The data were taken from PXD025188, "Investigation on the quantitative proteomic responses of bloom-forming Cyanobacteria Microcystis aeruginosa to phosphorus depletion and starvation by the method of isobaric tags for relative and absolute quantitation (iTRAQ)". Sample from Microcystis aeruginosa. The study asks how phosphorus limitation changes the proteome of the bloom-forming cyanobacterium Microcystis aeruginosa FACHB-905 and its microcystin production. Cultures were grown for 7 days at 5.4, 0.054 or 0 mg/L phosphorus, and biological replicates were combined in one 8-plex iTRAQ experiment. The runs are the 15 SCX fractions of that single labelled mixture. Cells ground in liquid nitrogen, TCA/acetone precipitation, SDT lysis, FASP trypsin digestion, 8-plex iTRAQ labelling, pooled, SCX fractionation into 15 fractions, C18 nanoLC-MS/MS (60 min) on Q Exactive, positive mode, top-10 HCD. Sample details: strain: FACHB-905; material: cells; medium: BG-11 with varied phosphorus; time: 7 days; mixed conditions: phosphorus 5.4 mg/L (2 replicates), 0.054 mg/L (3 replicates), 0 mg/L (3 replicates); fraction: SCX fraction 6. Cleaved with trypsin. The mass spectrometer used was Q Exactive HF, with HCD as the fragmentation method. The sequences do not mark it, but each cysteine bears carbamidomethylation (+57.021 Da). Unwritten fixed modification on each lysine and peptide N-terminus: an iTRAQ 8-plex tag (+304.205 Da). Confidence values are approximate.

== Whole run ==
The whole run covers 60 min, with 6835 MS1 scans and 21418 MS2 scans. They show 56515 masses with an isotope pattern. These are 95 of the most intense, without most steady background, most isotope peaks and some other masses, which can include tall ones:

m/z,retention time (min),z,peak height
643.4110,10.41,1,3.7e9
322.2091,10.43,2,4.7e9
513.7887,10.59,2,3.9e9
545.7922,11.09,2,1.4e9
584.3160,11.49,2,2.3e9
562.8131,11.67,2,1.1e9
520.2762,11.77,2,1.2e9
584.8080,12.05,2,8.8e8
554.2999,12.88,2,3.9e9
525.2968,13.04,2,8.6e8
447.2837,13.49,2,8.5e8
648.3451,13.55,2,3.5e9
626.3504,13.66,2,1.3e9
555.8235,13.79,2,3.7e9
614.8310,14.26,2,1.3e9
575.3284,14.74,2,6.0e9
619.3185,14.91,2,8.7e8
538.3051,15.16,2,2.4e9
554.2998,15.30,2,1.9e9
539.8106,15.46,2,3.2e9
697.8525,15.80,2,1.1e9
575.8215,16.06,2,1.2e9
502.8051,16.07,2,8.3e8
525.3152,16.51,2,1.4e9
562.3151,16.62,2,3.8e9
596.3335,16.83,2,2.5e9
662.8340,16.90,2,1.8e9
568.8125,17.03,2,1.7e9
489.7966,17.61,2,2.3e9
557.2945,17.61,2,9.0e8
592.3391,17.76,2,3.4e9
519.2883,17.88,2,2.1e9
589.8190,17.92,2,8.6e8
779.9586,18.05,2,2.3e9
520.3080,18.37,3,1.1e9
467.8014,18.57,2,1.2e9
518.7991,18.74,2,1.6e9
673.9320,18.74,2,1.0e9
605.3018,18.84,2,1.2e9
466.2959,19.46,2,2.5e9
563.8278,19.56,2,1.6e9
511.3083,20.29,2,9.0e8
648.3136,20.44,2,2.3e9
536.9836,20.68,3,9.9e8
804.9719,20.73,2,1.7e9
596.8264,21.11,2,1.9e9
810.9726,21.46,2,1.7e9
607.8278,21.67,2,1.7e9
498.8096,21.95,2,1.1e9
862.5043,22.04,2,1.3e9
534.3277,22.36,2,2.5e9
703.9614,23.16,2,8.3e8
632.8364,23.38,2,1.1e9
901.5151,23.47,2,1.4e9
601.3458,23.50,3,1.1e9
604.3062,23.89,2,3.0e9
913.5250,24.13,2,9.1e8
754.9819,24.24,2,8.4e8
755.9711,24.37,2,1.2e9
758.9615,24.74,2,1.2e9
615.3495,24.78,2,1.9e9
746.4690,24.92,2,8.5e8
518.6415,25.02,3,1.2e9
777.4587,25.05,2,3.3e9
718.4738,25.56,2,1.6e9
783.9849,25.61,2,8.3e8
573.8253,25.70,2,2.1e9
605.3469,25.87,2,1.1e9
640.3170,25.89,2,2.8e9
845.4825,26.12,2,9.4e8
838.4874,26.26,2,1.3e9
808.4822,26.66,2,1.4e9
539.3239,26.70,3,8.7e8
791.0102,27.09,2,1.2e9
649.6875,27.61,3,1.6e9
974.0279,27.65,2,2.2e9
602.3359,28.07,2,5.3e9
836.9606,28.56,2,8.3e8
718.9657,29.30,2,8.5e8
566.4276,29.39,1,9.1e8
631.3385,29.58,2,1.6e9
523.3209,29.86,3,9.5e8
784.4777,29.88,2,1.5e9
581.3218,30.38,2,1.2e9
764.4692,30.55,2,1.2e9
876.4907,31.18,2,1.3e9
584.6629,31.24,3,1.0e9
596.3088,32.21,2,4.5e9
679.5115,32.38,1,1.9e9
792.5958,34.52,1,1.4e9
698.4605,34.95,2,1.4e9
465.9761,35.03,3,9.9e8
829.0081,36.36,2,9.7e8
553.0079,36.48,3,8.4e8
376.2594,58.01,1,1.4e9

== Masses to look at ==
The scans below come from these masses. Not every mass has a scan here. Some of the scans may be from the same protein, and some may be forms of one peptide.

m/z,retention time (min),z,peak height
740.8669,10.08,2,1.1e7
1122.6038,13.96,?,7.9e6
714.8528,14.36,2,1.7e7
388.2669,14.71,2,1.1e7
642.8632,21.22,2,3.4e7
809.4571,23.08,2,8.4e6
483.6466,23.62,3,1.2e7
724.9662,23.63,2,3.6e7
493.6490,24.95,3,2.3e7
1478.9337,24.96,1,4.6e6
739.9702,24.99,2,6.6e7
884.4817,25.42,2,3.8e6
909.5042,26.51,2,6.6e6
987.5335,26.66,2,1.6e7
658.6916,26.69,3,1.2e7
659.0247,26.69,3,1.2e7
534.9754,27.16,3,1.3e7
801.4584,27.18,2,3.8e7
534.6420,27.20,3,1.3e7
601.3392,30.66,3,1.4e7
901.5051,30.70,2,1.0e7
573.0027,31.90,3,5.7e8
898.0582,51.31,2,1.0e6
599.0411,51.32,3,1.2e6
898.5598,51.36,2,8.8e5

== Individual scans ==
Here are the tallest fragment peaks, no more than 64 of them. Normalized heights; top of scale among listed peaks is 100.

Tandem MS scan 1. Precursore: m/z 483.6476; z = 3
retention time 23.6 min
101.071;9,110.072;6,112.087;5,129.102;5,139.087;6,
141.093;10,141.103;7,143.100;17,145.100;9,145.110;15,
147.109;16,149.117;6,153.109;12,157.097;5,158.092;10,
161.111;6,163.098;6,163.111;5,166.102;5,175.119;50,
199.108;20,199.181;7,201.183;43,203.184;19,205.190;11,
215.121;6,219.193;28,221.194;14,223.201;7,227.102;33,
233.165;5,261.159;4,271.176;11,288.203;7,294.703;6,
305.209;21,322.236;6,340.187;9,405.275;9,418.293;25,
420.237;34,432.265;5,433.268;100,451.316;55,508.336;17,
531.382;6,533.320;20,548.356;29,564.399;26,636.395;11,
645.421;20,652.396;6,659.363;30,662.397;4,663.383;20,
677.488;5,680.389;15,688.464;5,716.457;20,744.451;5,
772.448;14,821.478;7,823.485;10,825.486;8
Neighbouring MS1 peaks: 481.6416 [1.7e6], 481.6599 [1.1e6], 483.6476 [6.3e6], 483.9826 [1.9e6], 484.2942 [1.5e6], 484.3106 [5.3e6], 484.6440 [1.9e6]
Assigned peaks: imm. Q at 101.071; tag ion at 305.209; int. PEL at 340.187; a1 at 405.275; b1 at 433.268; y1 at 451.316; y2 at 564.399; b3 at 659.363; y3 at 677.488; a4 at 744.451; b4 at 772.448
Interpretation: QPELIIK, probability 0.98

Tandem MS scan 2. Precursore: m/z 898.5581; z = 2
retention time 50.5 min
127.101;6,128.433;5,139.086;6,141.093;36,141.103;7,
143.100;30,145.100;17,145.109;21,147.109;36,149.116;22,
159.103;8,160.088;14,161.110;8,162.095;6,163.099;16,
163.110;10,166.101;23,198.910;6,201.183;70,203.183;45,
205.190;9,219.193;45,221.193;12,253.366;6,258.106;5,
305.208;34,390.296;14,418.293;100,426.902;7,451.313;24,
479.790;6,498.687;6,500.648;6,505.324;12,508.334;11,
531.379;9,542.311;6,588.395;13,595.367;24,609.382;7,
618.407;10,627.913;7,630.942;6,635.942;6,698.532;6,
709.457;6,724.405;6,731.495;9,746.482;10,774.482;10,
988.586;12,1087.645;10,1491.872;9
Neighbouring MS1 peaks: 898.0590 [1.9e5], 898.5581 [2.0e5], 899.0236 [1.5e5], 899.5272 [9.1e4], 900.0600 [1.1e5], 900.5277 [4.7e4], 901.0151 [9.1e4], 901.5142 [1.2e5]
Assigned peaks: tag ion at 305.208; a1 at 390.296; b1 at 418.293; y1 at 451.313; b2 at 505.324; y2 at 508.334; y3 at 595.367; b3 at 618.407; b4 at 731.495; b6 at 988.586
Interpretation: ISLIEQVISGK at M+1, probability 0.99

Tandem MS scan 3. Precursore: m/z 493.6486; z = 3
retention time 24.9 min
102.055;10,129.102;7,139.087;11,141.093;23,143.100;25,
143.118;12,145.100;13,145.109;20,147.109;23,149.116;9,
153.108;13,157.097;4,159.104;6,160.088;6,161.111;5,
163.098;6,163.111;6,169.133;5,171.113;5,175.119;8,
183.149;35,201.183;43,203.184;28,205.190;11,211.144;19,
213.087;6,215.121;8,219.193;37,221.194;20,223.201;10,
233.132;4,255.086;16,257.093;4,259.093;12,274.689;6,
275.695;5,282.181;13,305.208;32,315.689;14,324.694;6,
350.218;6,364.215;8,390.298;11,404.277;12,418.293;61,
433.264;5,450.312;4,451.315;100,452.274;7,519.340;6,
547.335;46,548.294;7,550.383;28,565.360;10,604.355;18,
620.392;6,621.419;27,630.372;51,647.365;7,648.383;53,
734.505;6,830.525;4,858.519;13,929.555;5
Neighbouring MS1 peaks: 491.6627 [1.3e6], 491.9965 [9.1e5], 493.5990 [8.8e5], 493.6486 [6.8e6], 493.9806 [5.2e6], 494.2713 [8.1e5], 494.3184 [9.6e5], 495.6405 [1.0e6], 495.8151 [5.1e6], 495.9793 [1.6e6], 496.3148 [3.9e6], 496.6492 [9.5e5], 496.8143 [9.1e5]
Assigned peaks: imm. E at 102.055; y2^2 at 275.695; int. PLA at 282.181; tag ion at 305.208; a1 at 390.298; b1 at 418.293; y1 at 451.315; a2 at 519.340; b2 at 547.335; y2 at 550.383; a3 at 620.392; y3 at 621.419; b3-H2O at 630.372; b3 at 648.383; y4 at 734.505; a5 at 830.525; b5 at 858.519; b6 at 929.555
Interpretation: IETPLAVK, probability 0.99

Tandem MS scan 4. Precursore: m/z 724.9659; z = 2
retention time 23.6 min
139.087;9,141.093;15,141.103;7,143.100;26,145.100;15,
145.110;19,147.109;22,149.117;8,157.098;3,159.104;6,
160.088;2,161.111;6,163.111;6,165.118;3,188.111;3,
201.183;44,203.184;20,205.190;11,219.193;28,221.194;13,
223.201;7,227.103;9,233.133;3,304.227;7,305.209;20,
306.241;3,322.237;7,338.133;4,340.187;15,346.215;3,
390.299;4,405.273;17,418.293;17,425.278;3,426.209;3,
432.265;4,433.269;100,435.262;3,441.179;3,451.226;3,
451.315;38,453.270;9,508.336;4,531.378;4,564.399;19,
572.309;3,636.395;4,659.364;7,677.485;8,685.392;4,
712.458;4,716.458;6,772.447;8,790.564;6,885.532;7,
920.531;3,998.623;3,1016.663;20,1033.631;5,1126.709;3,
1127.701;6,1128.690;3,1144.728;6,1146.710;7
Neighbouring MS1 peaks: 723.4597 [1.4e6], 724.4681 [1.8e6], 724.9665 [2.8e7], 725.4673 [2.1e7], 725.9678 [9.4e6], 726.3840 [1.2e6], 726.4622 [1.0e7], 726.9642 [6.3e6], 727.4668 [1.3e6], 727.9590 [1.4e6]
Same neutral mass as scan 1, at another charge and at about the same time. Recurring here: scan 1's b1, b3, b4, y1, y2 and y3.
Assigned peaks: tag ion at 305.209; int. PEL at 340.187; a1 at 405.273; b1 at 433.269; y1 at 451.315; int. PELI at 453.270; y2 at 564.399; b3 at 659.364; y3 at 677.485; prec-NH3^2 at 716.458; b4 at 772.447; y4 at 790.564; b5 at 885.532; b6 at 998.623; y6 at 1016.663
Interpretation: QPELIIK, probability 0.90

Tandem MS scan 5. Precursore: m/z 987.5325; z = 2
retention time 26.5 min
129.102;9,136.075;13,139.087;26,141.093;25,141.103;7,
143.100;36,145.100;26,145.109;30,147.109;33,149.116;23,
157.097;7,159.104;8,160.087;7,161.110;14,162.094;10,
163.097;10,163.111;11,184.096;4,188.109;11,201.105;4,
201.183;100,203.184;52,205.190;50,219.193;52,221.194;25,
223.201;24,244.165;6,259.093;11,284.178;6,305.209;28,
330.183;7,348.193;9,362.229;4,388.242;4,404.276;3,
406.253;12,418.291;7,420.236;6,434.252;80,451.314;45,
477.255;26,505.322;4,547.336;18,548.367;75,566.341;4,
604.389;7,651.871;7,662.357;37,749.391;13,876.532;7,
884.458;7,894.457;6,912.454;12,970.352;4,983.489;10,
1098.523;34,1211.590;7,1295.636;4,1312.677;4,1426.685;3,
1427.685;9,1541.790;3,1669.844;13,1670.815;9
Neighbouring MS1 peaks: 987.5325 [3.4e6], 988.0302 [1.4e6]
Assigned peaks: imm. Y at 136.075; tag ion at 305.209; a1 at 406.253; b1 at 434.252; y1 at 451.314; b2 at 547.336; y2 at 548.367; b3 at 662.357; b4 at 749.391; y5 at 876.532; a5 at 884.458; b5 at 912.454; b6 at 983.489; b7 at 1098.523; b8 at 1211.590; y9 at 1312.677; b10 at 1426.685
Interpretation: EIDSYADLTNPK, probability 0.99

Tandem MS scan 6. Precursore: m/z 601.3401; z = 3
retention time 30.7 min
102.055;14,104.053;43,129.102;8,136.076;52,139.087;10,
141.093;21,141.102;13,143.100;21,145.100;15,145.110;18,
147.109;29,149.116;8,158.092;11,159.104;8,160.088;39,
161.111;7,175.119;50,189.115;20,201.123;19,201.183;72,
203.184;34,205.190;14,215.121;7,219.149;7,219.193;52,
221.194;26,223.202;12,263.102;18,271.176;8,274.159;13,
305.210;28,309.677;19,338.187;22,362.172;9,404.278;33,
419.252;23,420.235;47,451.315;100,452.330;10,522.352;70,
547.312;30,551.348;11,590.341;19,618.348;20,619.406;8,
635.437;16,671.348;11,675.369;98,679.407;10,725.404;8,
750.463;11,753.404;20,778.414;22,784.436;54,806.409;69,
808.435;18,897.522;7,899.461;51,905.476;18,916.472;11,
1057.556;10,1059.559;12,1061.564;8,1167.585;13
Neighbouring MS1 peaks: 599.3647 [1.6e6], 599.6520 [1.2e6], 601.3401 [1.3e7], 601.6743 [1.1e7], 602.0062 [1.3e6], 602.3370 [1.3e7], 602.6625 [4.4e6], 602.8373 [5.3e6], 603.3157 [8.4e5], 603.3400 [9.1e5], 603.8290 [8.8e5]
Assigned peaks: imm. M at 104.053; tag ion at 305.210; int. VFD at 362.172; b1 at 419.252; y1 at 451.315; y2 at 522.352; b2 at 547.312; b3 at 618.348; y3 at 635.437; b4 at 675.369; y4 at 750.463; a5 at 778.414; b5 at 806.409; y5 at 897.522; b6 at 905.476
Interpretation: NQAGMVFDLAK, probability 0.99

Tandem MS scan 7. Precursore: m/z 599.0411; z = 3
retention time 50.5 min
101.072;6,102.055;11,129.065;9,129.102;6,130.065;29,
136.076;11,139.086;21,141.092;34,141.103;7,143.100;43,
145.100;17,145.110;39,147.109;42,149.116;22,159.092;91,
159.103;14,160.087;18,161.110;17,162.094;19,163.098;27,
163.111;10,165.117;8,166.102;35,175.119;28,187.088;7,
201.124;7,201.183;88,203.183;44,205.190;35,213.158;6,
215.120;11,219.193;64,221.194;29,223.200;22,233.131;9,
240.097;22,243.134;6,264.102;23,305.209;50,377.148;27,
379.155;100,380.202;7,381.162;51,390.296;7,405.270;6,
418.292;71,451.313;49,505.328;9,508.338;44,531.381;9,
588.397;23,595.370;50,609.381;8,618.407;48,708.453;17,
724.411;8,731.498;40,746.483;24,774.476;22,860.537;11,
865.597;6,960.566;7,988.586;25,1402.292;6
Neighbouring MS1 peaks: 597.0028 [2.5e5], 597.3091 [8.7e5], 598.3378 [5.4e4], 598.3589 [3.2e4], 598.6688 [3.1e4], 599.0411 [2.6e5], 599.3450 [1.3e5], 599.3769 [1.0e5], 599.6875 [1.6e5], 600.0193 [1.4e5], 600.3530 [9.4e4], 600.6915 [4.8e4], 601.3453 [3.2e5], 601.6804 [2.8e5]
Assigned peaks: imm. Q at 101.072; imm. E at 102.055; tag ion at 305.209; a1 at 390.296; b1 at 418.292; y1 at 451.313; b2 at 505.328; y2 at 508.338; y3 at 595.370; b3 at 618.407; y4 at 708.453; b4 at 731.498; b5 at 860.537; b6 at 988.586
Interpretation: ISLIEQVISGK, probability 0.99

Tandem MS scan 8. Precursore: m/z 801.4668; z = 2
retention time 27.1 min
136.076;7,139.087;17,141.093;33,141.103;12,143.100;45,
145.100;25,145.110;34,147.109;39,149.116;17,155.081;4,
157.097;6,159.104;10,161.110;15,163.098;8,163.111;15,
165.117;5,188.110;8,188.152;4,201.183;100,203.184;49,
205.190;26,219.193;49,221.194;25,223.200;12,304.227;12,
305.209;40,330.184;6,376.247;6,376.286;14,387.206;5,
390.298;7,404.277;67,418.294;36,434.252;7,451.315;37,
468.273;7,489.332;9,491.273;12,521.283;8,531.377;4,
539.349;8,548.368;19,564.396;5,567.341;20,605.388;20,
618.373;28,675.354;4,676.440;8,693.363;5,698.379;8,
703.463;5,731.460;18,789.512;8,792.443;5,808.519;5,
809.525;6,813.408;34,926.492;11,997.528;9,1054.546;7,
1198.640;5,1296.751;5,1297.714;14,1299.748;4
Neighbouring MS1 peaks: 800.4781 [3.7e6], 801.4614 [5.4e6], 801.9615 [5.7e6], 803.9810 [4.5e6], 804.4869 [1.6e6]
Assigned peaks: imm. Y at 136.076; tag ion at 305.209; a1 at 376.286; b1 at 404.277; y1 at 451.315; a2 at 539.349; y2 at 548.368; b2 at 567.341; y3 at 605.388; b3 at 698.379; y5 at 789.512; b4 at 813.408; b5 at 926.492; b6 at 997.528; b7 at 1054.546; y8 at 1198.640
Interpretation: VYMDLAGPK, probability 0.90

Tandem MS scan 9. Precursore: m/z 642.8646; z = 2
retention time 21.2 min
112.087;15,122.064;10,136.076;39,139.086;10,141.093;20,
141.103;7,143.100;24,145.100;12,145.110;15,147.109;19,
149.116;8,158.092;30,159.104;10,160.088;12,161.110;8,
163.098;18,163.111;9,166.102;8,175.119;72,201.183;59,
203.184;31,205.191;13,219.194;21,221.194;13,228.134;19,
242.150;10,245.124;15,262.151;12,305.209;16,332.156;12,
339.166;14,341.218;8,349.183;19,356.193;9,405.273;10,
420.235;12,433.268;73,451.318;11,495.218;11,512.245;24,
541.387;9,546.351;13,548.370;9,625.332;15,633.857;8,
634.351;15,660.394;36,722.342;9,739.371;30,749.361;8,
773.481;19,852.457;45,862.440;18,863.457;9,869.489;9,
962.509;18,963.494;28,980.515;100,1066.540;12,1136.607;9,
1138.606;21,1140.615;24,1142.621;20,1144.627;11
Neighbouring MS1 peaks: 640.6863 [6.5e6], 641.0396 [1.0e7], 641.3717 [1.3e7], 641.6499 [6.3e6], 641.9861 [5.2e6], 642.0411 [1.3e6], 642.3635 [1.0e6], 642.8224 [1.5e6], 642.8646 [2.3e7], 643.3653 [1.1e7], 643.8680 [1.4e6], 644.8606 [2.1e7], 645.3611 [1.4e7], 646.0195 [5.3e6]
Assigned peaks: imm. R-NH3 at 112.087; imm. Y at 136.076; y1-NH3 at 158.092; y1 at 175.119; int. LN at 228.134; y2-NH3 at 245.124; y2 at 262.151; y3-NH3 at 332.156; int. LNL at 341.218; y3 at 349.183; a1 at 405.273; b1 at 433.268; y4-NH3 at 495.218; y4 at 512.245; b2 at 546.351; y5 at 625.332; prec-H2O^2 at 633.857; prec-NH3^2 at 634.351; b3 at 660.394; y6-NH3 at 722.342; y6 at 739.371; b4 at 773.481; y7 at 852.457
Interpretation: QLNLYSSR, probability 0.99

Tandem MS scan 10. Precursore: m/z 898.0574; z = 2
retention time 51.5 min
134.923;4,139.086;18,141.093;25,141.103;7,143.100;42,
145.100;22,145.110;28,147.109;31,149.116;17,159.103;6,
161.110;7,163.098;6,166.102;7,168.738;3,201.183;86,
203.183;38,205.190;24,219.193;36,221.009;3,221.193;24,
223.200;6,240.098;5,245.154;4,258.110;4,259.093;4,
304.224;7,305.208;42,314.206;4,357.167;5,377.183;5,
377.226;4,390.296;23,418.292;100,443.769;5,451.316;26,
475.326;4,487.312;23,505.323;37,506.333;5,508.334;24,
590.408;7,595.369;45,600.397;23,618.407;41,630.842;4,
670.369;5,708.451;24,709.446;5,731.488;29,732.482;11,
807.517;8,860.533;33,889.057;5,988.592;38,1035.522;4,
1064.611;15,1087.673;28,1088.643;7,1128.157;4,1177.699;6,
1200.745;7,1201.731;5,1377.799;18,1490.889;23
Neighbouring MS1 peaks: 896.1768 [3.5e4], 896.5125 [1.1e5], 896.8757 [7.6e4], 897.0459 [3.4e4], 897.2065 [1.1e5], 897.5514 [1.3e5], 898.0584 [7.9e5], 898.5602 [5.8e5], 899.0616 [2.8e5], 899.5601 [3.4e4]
The same neutral mass as scan 7, at another charge. Shared peaks include scan 7's b3, b4, b5, b6, y1, y2, y3 and y4.
Assigned peaks: tag ion at 305.208; int. SLI at 314.206; a1 at 390.296; b1 at 418.292; y1 at 451.316; b2-H2O at 487.312; b2 at 505.323; y2 at 508.334; a3 at 590.408; y3 at 595.369; b3-H2O at 600.397; b3 at 618.407; y4 at 708.451; b4 at 731.488; y5 at 807.517; b5 at 860.533; prec-H2O^2 at 889.057; b6 at 988.592; y7 at 1064.611; b7 at 1087.673; y8 at 1177.699; b8 at 1200.745; y10 at 1377.799
Interpretation: ISLIEQVISGK, probability 0.99

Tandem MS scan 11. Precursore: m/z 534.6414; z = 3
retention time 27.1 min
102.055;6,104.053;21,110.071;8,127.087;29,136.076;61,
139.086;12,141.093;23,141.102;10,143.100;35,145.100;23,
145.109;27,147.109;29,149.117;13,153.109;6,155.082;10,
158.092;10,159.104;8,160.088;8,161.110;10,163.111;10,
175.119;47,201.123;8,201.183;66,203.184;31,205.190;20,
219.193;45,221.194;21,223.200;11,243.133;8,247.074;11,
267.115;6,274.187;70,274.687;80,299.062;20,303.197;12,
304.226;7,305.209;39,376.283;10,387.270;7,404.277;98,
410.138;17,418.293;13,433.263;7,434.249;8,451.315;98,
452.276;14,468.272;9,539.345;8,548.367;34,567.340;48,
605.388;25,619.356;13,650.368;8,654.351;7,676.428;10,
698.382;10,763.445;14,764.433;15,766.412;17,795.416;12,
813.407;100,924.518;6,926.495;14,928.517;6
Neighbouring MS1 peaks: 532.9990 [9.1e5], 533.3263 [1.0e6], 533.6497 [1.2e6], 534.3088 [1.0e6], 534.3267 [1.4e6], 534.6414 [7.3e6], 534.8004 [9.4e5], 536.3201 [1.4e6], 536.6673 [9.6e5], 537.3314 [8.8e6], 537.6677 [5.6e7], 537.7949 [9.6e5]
Same neutral mass as scan 8, in a different charge state and at about the same time. Recurring here: scan 8's b1, b2, b3, b4, b5, y1, y2 and y3.
Assigned peaks: imm. M at 104.053; int. GP-CO at 127.087; imm. Y at 136.076; int. GP at 155.082; int. MD at 247.074; y2^2 at 274.687; y3^2 at 303.197; tag ion at 305.209; a1 at 376.283; b1 at 404.277; int. YMD at 410.138; y1 at 451.315; a2 at 539.345; y2 at 548.367; b2 at 567.340; y3 at 605.388; y4 at 676.428; b3 at 698.382; b4 at 813.407; b5 at 926.495
Interpretation: VYMDLAGPK, probability 0.99

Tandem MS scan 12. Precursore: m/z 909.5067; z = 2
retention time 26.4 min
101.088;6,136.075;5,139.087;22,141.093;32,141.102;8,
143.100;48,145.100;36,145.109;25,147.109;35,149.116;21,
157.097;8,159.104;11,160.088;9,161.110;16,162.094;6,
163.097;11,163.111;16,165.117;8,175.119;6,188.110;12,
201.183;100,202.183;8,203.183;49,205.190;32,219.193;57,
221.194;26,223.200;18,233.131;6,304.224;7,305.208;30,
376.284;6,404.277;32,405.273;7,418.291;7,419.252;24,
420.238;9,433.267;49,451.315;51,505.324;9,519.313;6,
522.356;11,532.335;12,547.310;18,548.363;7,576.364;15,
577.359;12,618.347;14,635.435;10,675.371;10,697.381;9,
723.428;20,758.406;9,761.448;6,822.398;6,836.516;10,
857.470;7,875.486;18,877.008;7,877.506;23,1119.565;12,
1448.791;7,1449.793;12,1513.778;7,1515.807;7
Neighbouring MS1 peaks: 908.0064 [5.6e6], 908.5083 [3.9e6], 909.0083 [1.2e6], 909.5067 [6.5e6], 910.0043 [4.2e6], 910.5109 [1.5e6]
Against scan 6, the neutral mass is about 16.00 Da heavier. Recurring here: that scan's b1, b2, b3, b4, y1, y2 and y3. Shifted by that mass: scan 6's b5 to 822.398.
Assigned peaks: tag ion at 305.208; b1 at 419.252; y1 at 451.315; y2-NH3 at 505.324; a2 at 519.313; y2 at 522.356; b2 at 547.310; b3 at 618.347; y3 at 635.435; b4 at 675.371; b5-CH4SO at 758.406; b5 at 822.398; b6-CH4SO at 857.470; prec-CH4SO^2 at 877.506; b8-CH4SO at 1119.565
Interpretation: NQAGM[Oxidation]VFDLAK, probability 0.90

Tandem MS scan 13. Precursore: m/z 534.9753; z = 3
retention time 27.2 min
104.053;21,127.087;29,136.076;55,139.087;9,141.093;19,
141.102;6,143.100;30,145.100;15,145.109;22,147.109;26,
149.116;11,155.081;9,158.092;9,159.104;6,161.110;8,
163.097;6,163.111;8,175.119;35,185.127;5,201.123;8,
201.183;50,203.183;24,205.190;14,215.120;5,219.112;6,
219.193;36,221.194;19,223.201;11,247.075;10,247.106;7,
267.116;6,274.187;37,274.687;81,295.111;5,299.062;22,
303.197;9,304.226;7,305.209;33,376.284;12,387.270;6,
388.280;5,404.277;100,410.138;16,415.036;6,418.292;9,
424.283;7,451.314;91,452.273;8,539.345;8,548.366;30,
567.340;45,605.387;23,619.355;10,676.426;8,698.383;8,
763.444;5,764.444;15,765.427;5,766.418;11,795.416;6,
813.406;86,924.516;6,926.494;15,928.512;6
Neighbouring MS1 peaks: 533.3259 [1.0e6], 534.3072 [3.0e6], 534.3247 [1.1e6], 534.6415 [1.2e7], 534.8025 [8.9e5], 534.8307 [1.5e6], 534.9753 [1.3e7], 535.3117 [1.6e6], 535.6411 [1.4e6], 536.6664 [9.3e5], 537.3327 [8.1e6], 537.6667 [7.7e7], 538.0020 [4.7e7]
Assigned peaks: imm. M at 104.053; int. GP-CO at 127.087; imm. Y at 136.076; int. GP at 155.081; int. LA at 185.127; int. MD at 247.075; int. YM-CO at 267.116; y2^2 at 274.687; int. YM at 295.111; y3^2 at 303.197; tag ion at 305.209; a1 at 376.284; b1 at 404.277; y1 at 451.314; a2 at 539.345; y2 at 548.366; b2 at 567.340; y3 at 605.387; y4 at 676.426; b3 at 698.383; b4 at 813.406; b5 at 926.494
Interpretation: VYMDLAGPK at M+1, probability 0.99

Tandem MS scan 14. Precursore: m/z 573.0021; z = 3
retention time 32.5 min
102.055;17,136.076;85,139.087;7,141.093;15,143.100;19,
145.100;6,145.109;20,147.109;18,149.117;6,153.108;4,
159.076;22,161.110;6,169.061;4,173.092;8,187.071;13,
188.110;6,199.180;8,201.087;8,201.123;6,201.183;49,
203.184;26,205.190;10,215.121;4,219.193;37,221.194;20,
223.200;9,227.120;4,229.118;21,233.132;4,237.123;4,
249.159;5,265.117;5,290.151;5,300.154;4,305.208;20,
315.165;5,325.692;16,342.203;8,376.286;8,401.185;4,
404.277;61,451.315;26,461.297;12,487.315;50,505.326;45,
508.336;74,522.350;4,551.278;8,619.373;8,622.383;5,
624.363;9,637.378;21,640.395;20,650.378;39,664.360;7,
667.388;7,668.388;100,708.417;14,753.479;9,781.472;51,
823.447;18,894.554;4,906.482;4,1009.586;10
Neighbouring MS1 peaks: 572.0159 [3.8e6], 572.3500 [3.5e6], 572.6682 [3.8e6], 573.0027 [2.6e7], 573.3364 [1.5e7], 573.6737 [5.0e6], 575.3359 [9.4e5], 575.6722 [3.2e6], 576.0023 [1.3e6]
Assigned peaks: imm. E at 102.055; imm. Y at 136.076; int. GE-CO at 159.076; int. GE-H2O at 169.061; int. GE at 187.071; tag ion at 305.208; y1 at 451.315; b2-H2O at 487.315; b2 at 505.326; y3-H2O at 619.373; y3 at 637.378; a3 at 640.395; b3-H2O at 650.378; b3 at 668.388; a4 at 753.479; b4 at 781.472; b5 at 894.554
Interpretation: LSYILWGEK, probability 0.70; else LSYILWEGK, probability 0.10; else something else, probability 0.20
Two adjacent residues could be the other way round.

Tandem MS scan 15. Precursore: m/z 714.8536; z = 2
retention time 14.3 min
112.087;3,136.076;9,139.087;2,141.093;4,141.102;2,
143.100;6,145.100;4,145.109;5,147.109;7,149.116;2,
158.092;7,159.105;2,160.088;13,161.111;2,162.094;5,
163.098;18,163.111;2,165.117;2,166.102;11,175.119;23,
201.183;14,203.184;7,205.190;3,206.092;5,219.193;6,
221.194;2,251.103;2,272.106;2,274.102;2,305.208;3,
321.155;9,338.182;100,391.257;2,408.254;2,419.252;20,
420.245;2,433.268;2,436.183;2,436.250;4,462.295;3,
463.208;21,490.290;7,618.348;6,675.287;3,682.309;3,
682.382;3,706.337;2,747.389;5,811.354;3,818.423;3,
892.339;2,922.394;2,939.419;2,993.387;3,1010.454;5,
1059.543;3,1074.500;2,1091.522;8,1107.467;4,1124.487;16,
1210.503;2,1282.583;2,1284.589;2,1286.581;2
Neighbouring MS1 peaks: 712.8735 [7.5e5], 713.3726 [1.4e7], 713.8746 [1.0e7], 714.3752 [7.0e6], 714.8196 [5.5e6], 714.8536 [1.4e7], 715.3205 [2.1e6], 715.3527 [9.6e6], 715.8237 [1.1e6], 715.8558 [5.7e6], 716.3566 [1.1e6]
Assigned peaks: imm. R-NH3 at 112.087; imm. Y at 136.076; y1-NH3 at 158.092; y1 at 175.119; int. SAD at 274.102; y2-NH3 at 321.155; y2 at 338.182; a1 at 391.257; b1 at 419.252; y3-NH3 at 436.183; a2 at 462.295; b2 at 490.290; b3 at 618.348; y6 at 682.309; prec-NH3^2 at 706.337; b4 at 747.389; y7 at 811.354; b5 at 818.423; y8-NH3 at 922.394; y8 at 939.419; y9 at 1010.454; b8-NH3 at 1074.500; b8 at 1091.522
Interpretation: NAQEASADYR, probability 0.99

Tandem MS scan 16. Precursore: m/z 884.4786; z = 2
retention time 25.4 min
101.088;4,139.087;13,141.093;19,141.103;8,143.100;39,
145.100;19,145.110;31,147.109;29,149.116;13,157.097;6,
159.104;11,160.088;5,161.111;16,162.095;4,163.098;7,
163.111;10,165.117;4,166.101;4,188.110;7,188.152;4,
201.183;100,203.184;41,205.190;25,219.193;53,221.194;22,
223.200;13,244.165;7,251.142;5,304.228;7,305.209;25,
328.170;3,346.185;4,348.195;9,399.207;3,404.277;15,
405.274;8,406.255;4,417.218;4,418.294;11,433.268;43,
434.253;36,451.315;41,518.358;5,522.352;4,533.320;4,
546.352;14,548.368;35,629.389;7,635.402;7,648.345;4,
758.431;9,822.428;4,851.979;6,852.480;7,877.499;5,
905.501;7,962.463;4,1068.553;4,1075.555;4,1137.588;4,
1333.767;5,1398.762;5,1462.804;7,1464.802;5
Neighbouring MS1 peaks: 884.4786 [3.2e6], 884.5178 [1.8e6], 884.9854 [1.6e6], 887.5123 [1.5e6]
Assigned peaks: tag ion at 305.209; a1 at 405.274; b1 at 433.268; y1 at 451.315; a2 at 518.358; b2 at 546.352; y2 at 548.368; b3-CH4SO at 629.389; y3 at 635.402; b4-CH4SO at 758.431; b4 at 822.428; prec-CH4SO^2 at 851.979; prec-CH4SO^2 isotope at 852.480; b5-CH4SO at 905.501; b6-CH4SO at 1068.553
Interpretation: QLM[Oxidation]EFYSPK at M+1, probability 0.99

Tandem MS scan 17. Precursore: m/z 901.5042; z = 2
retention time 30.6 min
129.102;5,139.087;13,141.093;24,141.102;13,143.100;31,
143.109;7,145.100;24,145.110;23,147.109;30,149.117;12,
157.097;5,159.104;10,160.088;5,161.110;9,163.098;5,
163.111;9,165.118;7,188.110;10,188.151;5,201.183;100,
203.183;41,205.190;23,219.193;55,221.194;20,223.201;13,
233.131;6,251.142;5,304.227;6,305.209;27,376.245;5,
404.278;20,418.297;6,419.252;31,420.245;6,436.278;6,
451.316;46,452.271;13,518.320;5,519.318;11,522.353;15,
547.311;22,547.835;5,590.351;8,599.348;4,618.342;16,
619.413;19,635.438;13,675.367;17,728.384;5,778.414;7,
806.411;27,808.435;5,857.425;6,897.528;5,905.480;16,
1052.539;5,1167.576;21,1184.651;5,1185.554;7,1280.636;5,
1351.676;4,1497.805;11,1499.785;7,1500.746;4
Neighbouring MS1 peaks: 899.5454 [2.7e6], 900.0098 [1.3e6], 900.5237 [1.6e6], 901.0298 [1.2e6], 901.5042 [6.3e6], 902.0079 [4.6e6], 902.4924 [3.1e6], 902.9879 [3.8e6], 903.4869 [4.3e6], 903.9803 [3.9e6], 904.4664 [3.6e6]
Same neutral mass as scan 6, at another charge and at about the same time. The peaks in common include that scan's b3, b4, b5, b6, y1, y2, y3 and y5.
Assigned peaks: tag ion at 305.209; b1 at 419.252; y1 at 451.316; a2 at 519.318; y2 at 522.353; b2 at 547.311; a3 at 590.351; b3 at 618.342; y3 at 635.438; b4 at 675.367; a5 at 778.414; b5 at 806.411; y5 at 897.528; b6 at 905.480; b7 at 1052.539; b8 at 1167.576; y8 at 1184.651; b9 at 1280.636; b10 at 1351.676
Interpretation: NQAGMVFDLAK, probability 0.99

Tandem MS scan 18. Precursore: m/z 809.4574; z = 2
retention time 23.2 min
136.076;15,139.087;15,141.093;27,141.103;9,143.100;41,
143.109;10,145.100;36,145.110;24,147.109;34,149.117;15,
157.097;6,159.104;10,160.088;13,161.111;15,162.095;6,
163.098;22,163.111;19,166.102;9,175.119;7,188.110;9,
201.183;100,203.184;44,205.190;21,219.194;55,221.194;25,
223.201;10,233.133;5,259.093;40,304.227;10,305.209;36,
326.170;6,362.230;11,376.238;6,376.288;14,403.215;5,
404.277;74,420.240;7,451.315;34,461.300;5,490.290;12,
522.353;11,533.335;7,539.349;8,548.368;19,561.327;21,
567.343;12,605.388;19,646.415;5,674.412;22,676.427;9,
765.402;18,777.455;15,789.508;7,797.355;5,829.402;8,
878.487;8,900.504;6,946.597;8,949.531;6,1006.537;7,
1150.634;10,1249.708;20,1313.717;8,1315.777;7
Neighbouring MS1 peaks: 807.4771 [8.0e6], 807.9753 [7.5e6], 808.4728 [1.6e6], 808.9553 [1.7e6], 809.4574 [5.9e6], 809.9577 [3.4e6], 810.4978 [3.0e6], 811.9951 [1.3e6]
Relative to scan 8, the neutral mass is about 15.98 Da heavier. Recurring here: that scan's b1, b2, y1, y2, y3 and y5. Moved by the same mass: scan 8's b4 to 829.402.
Assigned peaks: imm. Y at 136.076; tag ion at 305.209; a1 at 376.288; b1 at 404.277; y1 at 451.315; a2 at 539.349; y2 at 548.368; b2 at 567.343; y3 at 605.388; y4 at 676.427; b4-CH4SO at 765.402; prec-CH4SO^2 at 777.455; y5 at 789.508; b4 at 829.402; b5-CH4SO at 878.487; y8-CH4SO at 1150.634
Interpretation: VYM[Oxidation]DLAGPK, probability 0.99

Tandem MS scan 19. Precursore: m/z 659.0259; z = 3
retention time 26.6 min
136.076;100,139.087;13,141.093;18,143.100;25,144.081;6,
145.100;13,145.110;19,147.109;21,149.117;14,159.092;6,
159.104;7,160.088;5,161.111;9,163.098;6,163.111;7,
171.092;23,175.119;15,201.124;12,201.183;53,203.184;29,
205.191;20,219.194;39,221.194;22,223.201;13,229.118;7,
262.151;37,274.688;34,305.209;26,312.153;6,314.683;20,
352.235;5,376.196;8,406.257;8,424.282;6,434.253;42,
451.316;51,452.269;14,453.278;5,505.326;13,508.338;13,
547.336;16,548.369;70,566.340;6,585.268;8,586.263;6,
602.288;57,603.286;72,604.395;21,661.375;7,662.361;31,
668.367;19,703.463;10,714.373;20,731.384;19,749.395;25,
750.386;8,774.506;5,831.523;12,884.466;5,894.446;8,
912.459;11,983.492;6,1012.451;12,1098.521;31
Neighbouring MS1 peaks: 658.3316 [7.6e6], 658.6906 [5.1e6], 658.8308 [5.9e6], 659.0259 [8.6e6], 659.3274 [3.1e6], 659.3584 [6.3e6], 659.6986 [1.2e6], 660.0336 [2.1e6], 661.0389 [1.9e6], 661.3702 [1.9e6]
Assigned peaks: imm. Y at 136.076; y2^2 at 274.688; tag ion at 305.209; a1 at 406.257; b1 at 434.253; y1 at 451.316; b2 at 547.336; y2 at 548.369; b3 at 662.361; y10^2 at 714.373; b4-H2O at 731.384; b4 at 749.395; a5 at 884.466; b5-H2O at 894.446; b5 at 912.459; b6 at 983.492; b7 at 1098.521
Interpretation: EIDSYADLTNPK at M+1, probability 0.95

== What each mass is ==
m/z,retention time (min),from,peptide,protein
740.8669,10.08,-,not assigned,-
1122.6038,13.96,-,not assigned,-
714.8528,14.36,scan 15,NAQEASADYR,"Cobyrinic acid a,c-diamide synthase (B0JN49)"
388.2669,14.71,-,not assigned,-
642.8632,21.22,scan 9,QLNLYSSR,Iron transport system substrate-binding protein (B0JHS8)
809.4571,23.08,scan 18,VYM[Oxidation]DLAGPK,Pyruvate kinase (B0JN52)
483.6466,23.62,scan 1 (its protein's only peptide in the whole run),QPELIIK,SWIM-type domain-containing protein (B0JQX1) (rests on one peptide)
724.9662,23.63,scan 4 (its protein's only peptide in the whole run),QPELIIK,SWIM-type domain-containing protein (B0JQX1) (rests on one peptide)
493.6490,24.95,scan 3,IETPLAVK,Pyruvate kinase (B0JN52)
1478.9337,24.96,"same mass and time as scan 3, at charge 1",IETPLAVK,Pyruvate kinase (B0JN52)
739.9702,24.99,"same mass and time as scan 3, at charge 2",IETPLAVK,Pyruvate kinase (B0JN52)
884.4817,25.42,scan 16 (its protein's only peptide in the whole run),QLM[Oxidation]EFYSPK at M+1,Nuclear transport factor 2 family protein (B0JFZ0) (rests on one peptide)
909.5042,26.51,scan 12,NQAGM[Oxidation]VFDLAK,"Cobyrinic acid a,c-diamide synthase (B0JN49)"
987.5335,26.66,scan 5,EIDSYADLTNPK,Iron transport system substrate-binding protein (B0JHS8)
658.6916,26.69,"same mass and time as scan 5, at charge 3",EIDSYADLTNPK,Iron transport system substrate-binding protein (B0JHS8)
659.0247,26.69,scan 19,EIDSYADLTNPK at M+1,Iron transport system substrate-binding protein (B0JHS8)
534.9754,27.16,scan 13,VYMDLAGPK at M+1,Pyruvate kinase (B0JN52)
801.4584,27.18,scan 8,VYMDLAGPK,Pyruvate kinase (B0JN52)
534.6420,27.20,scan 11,VYMDLAGPK,Pyruvate kinase (B0JN52)
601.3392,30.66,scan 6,NQAGMVFDLAK,"Cobyrinic acid a,c-diamide synthase (B0JN49)"
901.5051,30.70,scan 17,NQAGMVFDLAK,"Cobyrinic acid a,c-diamide synthase (B0JN49)"
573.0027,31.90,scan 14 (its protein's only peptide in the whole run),LSYILWGEK (uncertain),"Putative restriction endonuclease domain-containing protein (B0JG09), if the peptide is right (rests on one peptide)"
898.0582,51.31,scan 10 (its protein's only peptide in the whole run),ISLIEQVISGK,cytM (rests on one peptide)
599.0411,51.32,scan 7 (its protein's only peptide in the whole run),ISLIEQVISGK,cytM (rests on one peptide)
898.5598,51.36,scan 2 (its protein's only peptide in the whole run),ISLIEQVISGK at M+1,cytM (rests on one peptide)

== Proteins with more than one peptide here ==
- Scans 3, 8, 11, 13 and 18: 2 peptides of Pyruvate kinase (MAE_03940, B0JN52). These scans cover residues 211-219 and 378-385 of its 509 residues.
- Scans 5, 9 and 19: 2 peptides of Iron transport system substrate-binding protein (MAE_56680, B0JHS8). These scans cover residues 37-44 and 151-162 of its 351 residues.
- Scans 6, 12, 15 and 17: 2 peptides of Cobyrinic acid a,c-diamide synthase (MAE_03910, B0JN49). These scans cover residues 59-69 and 197-206 of its 216 residues.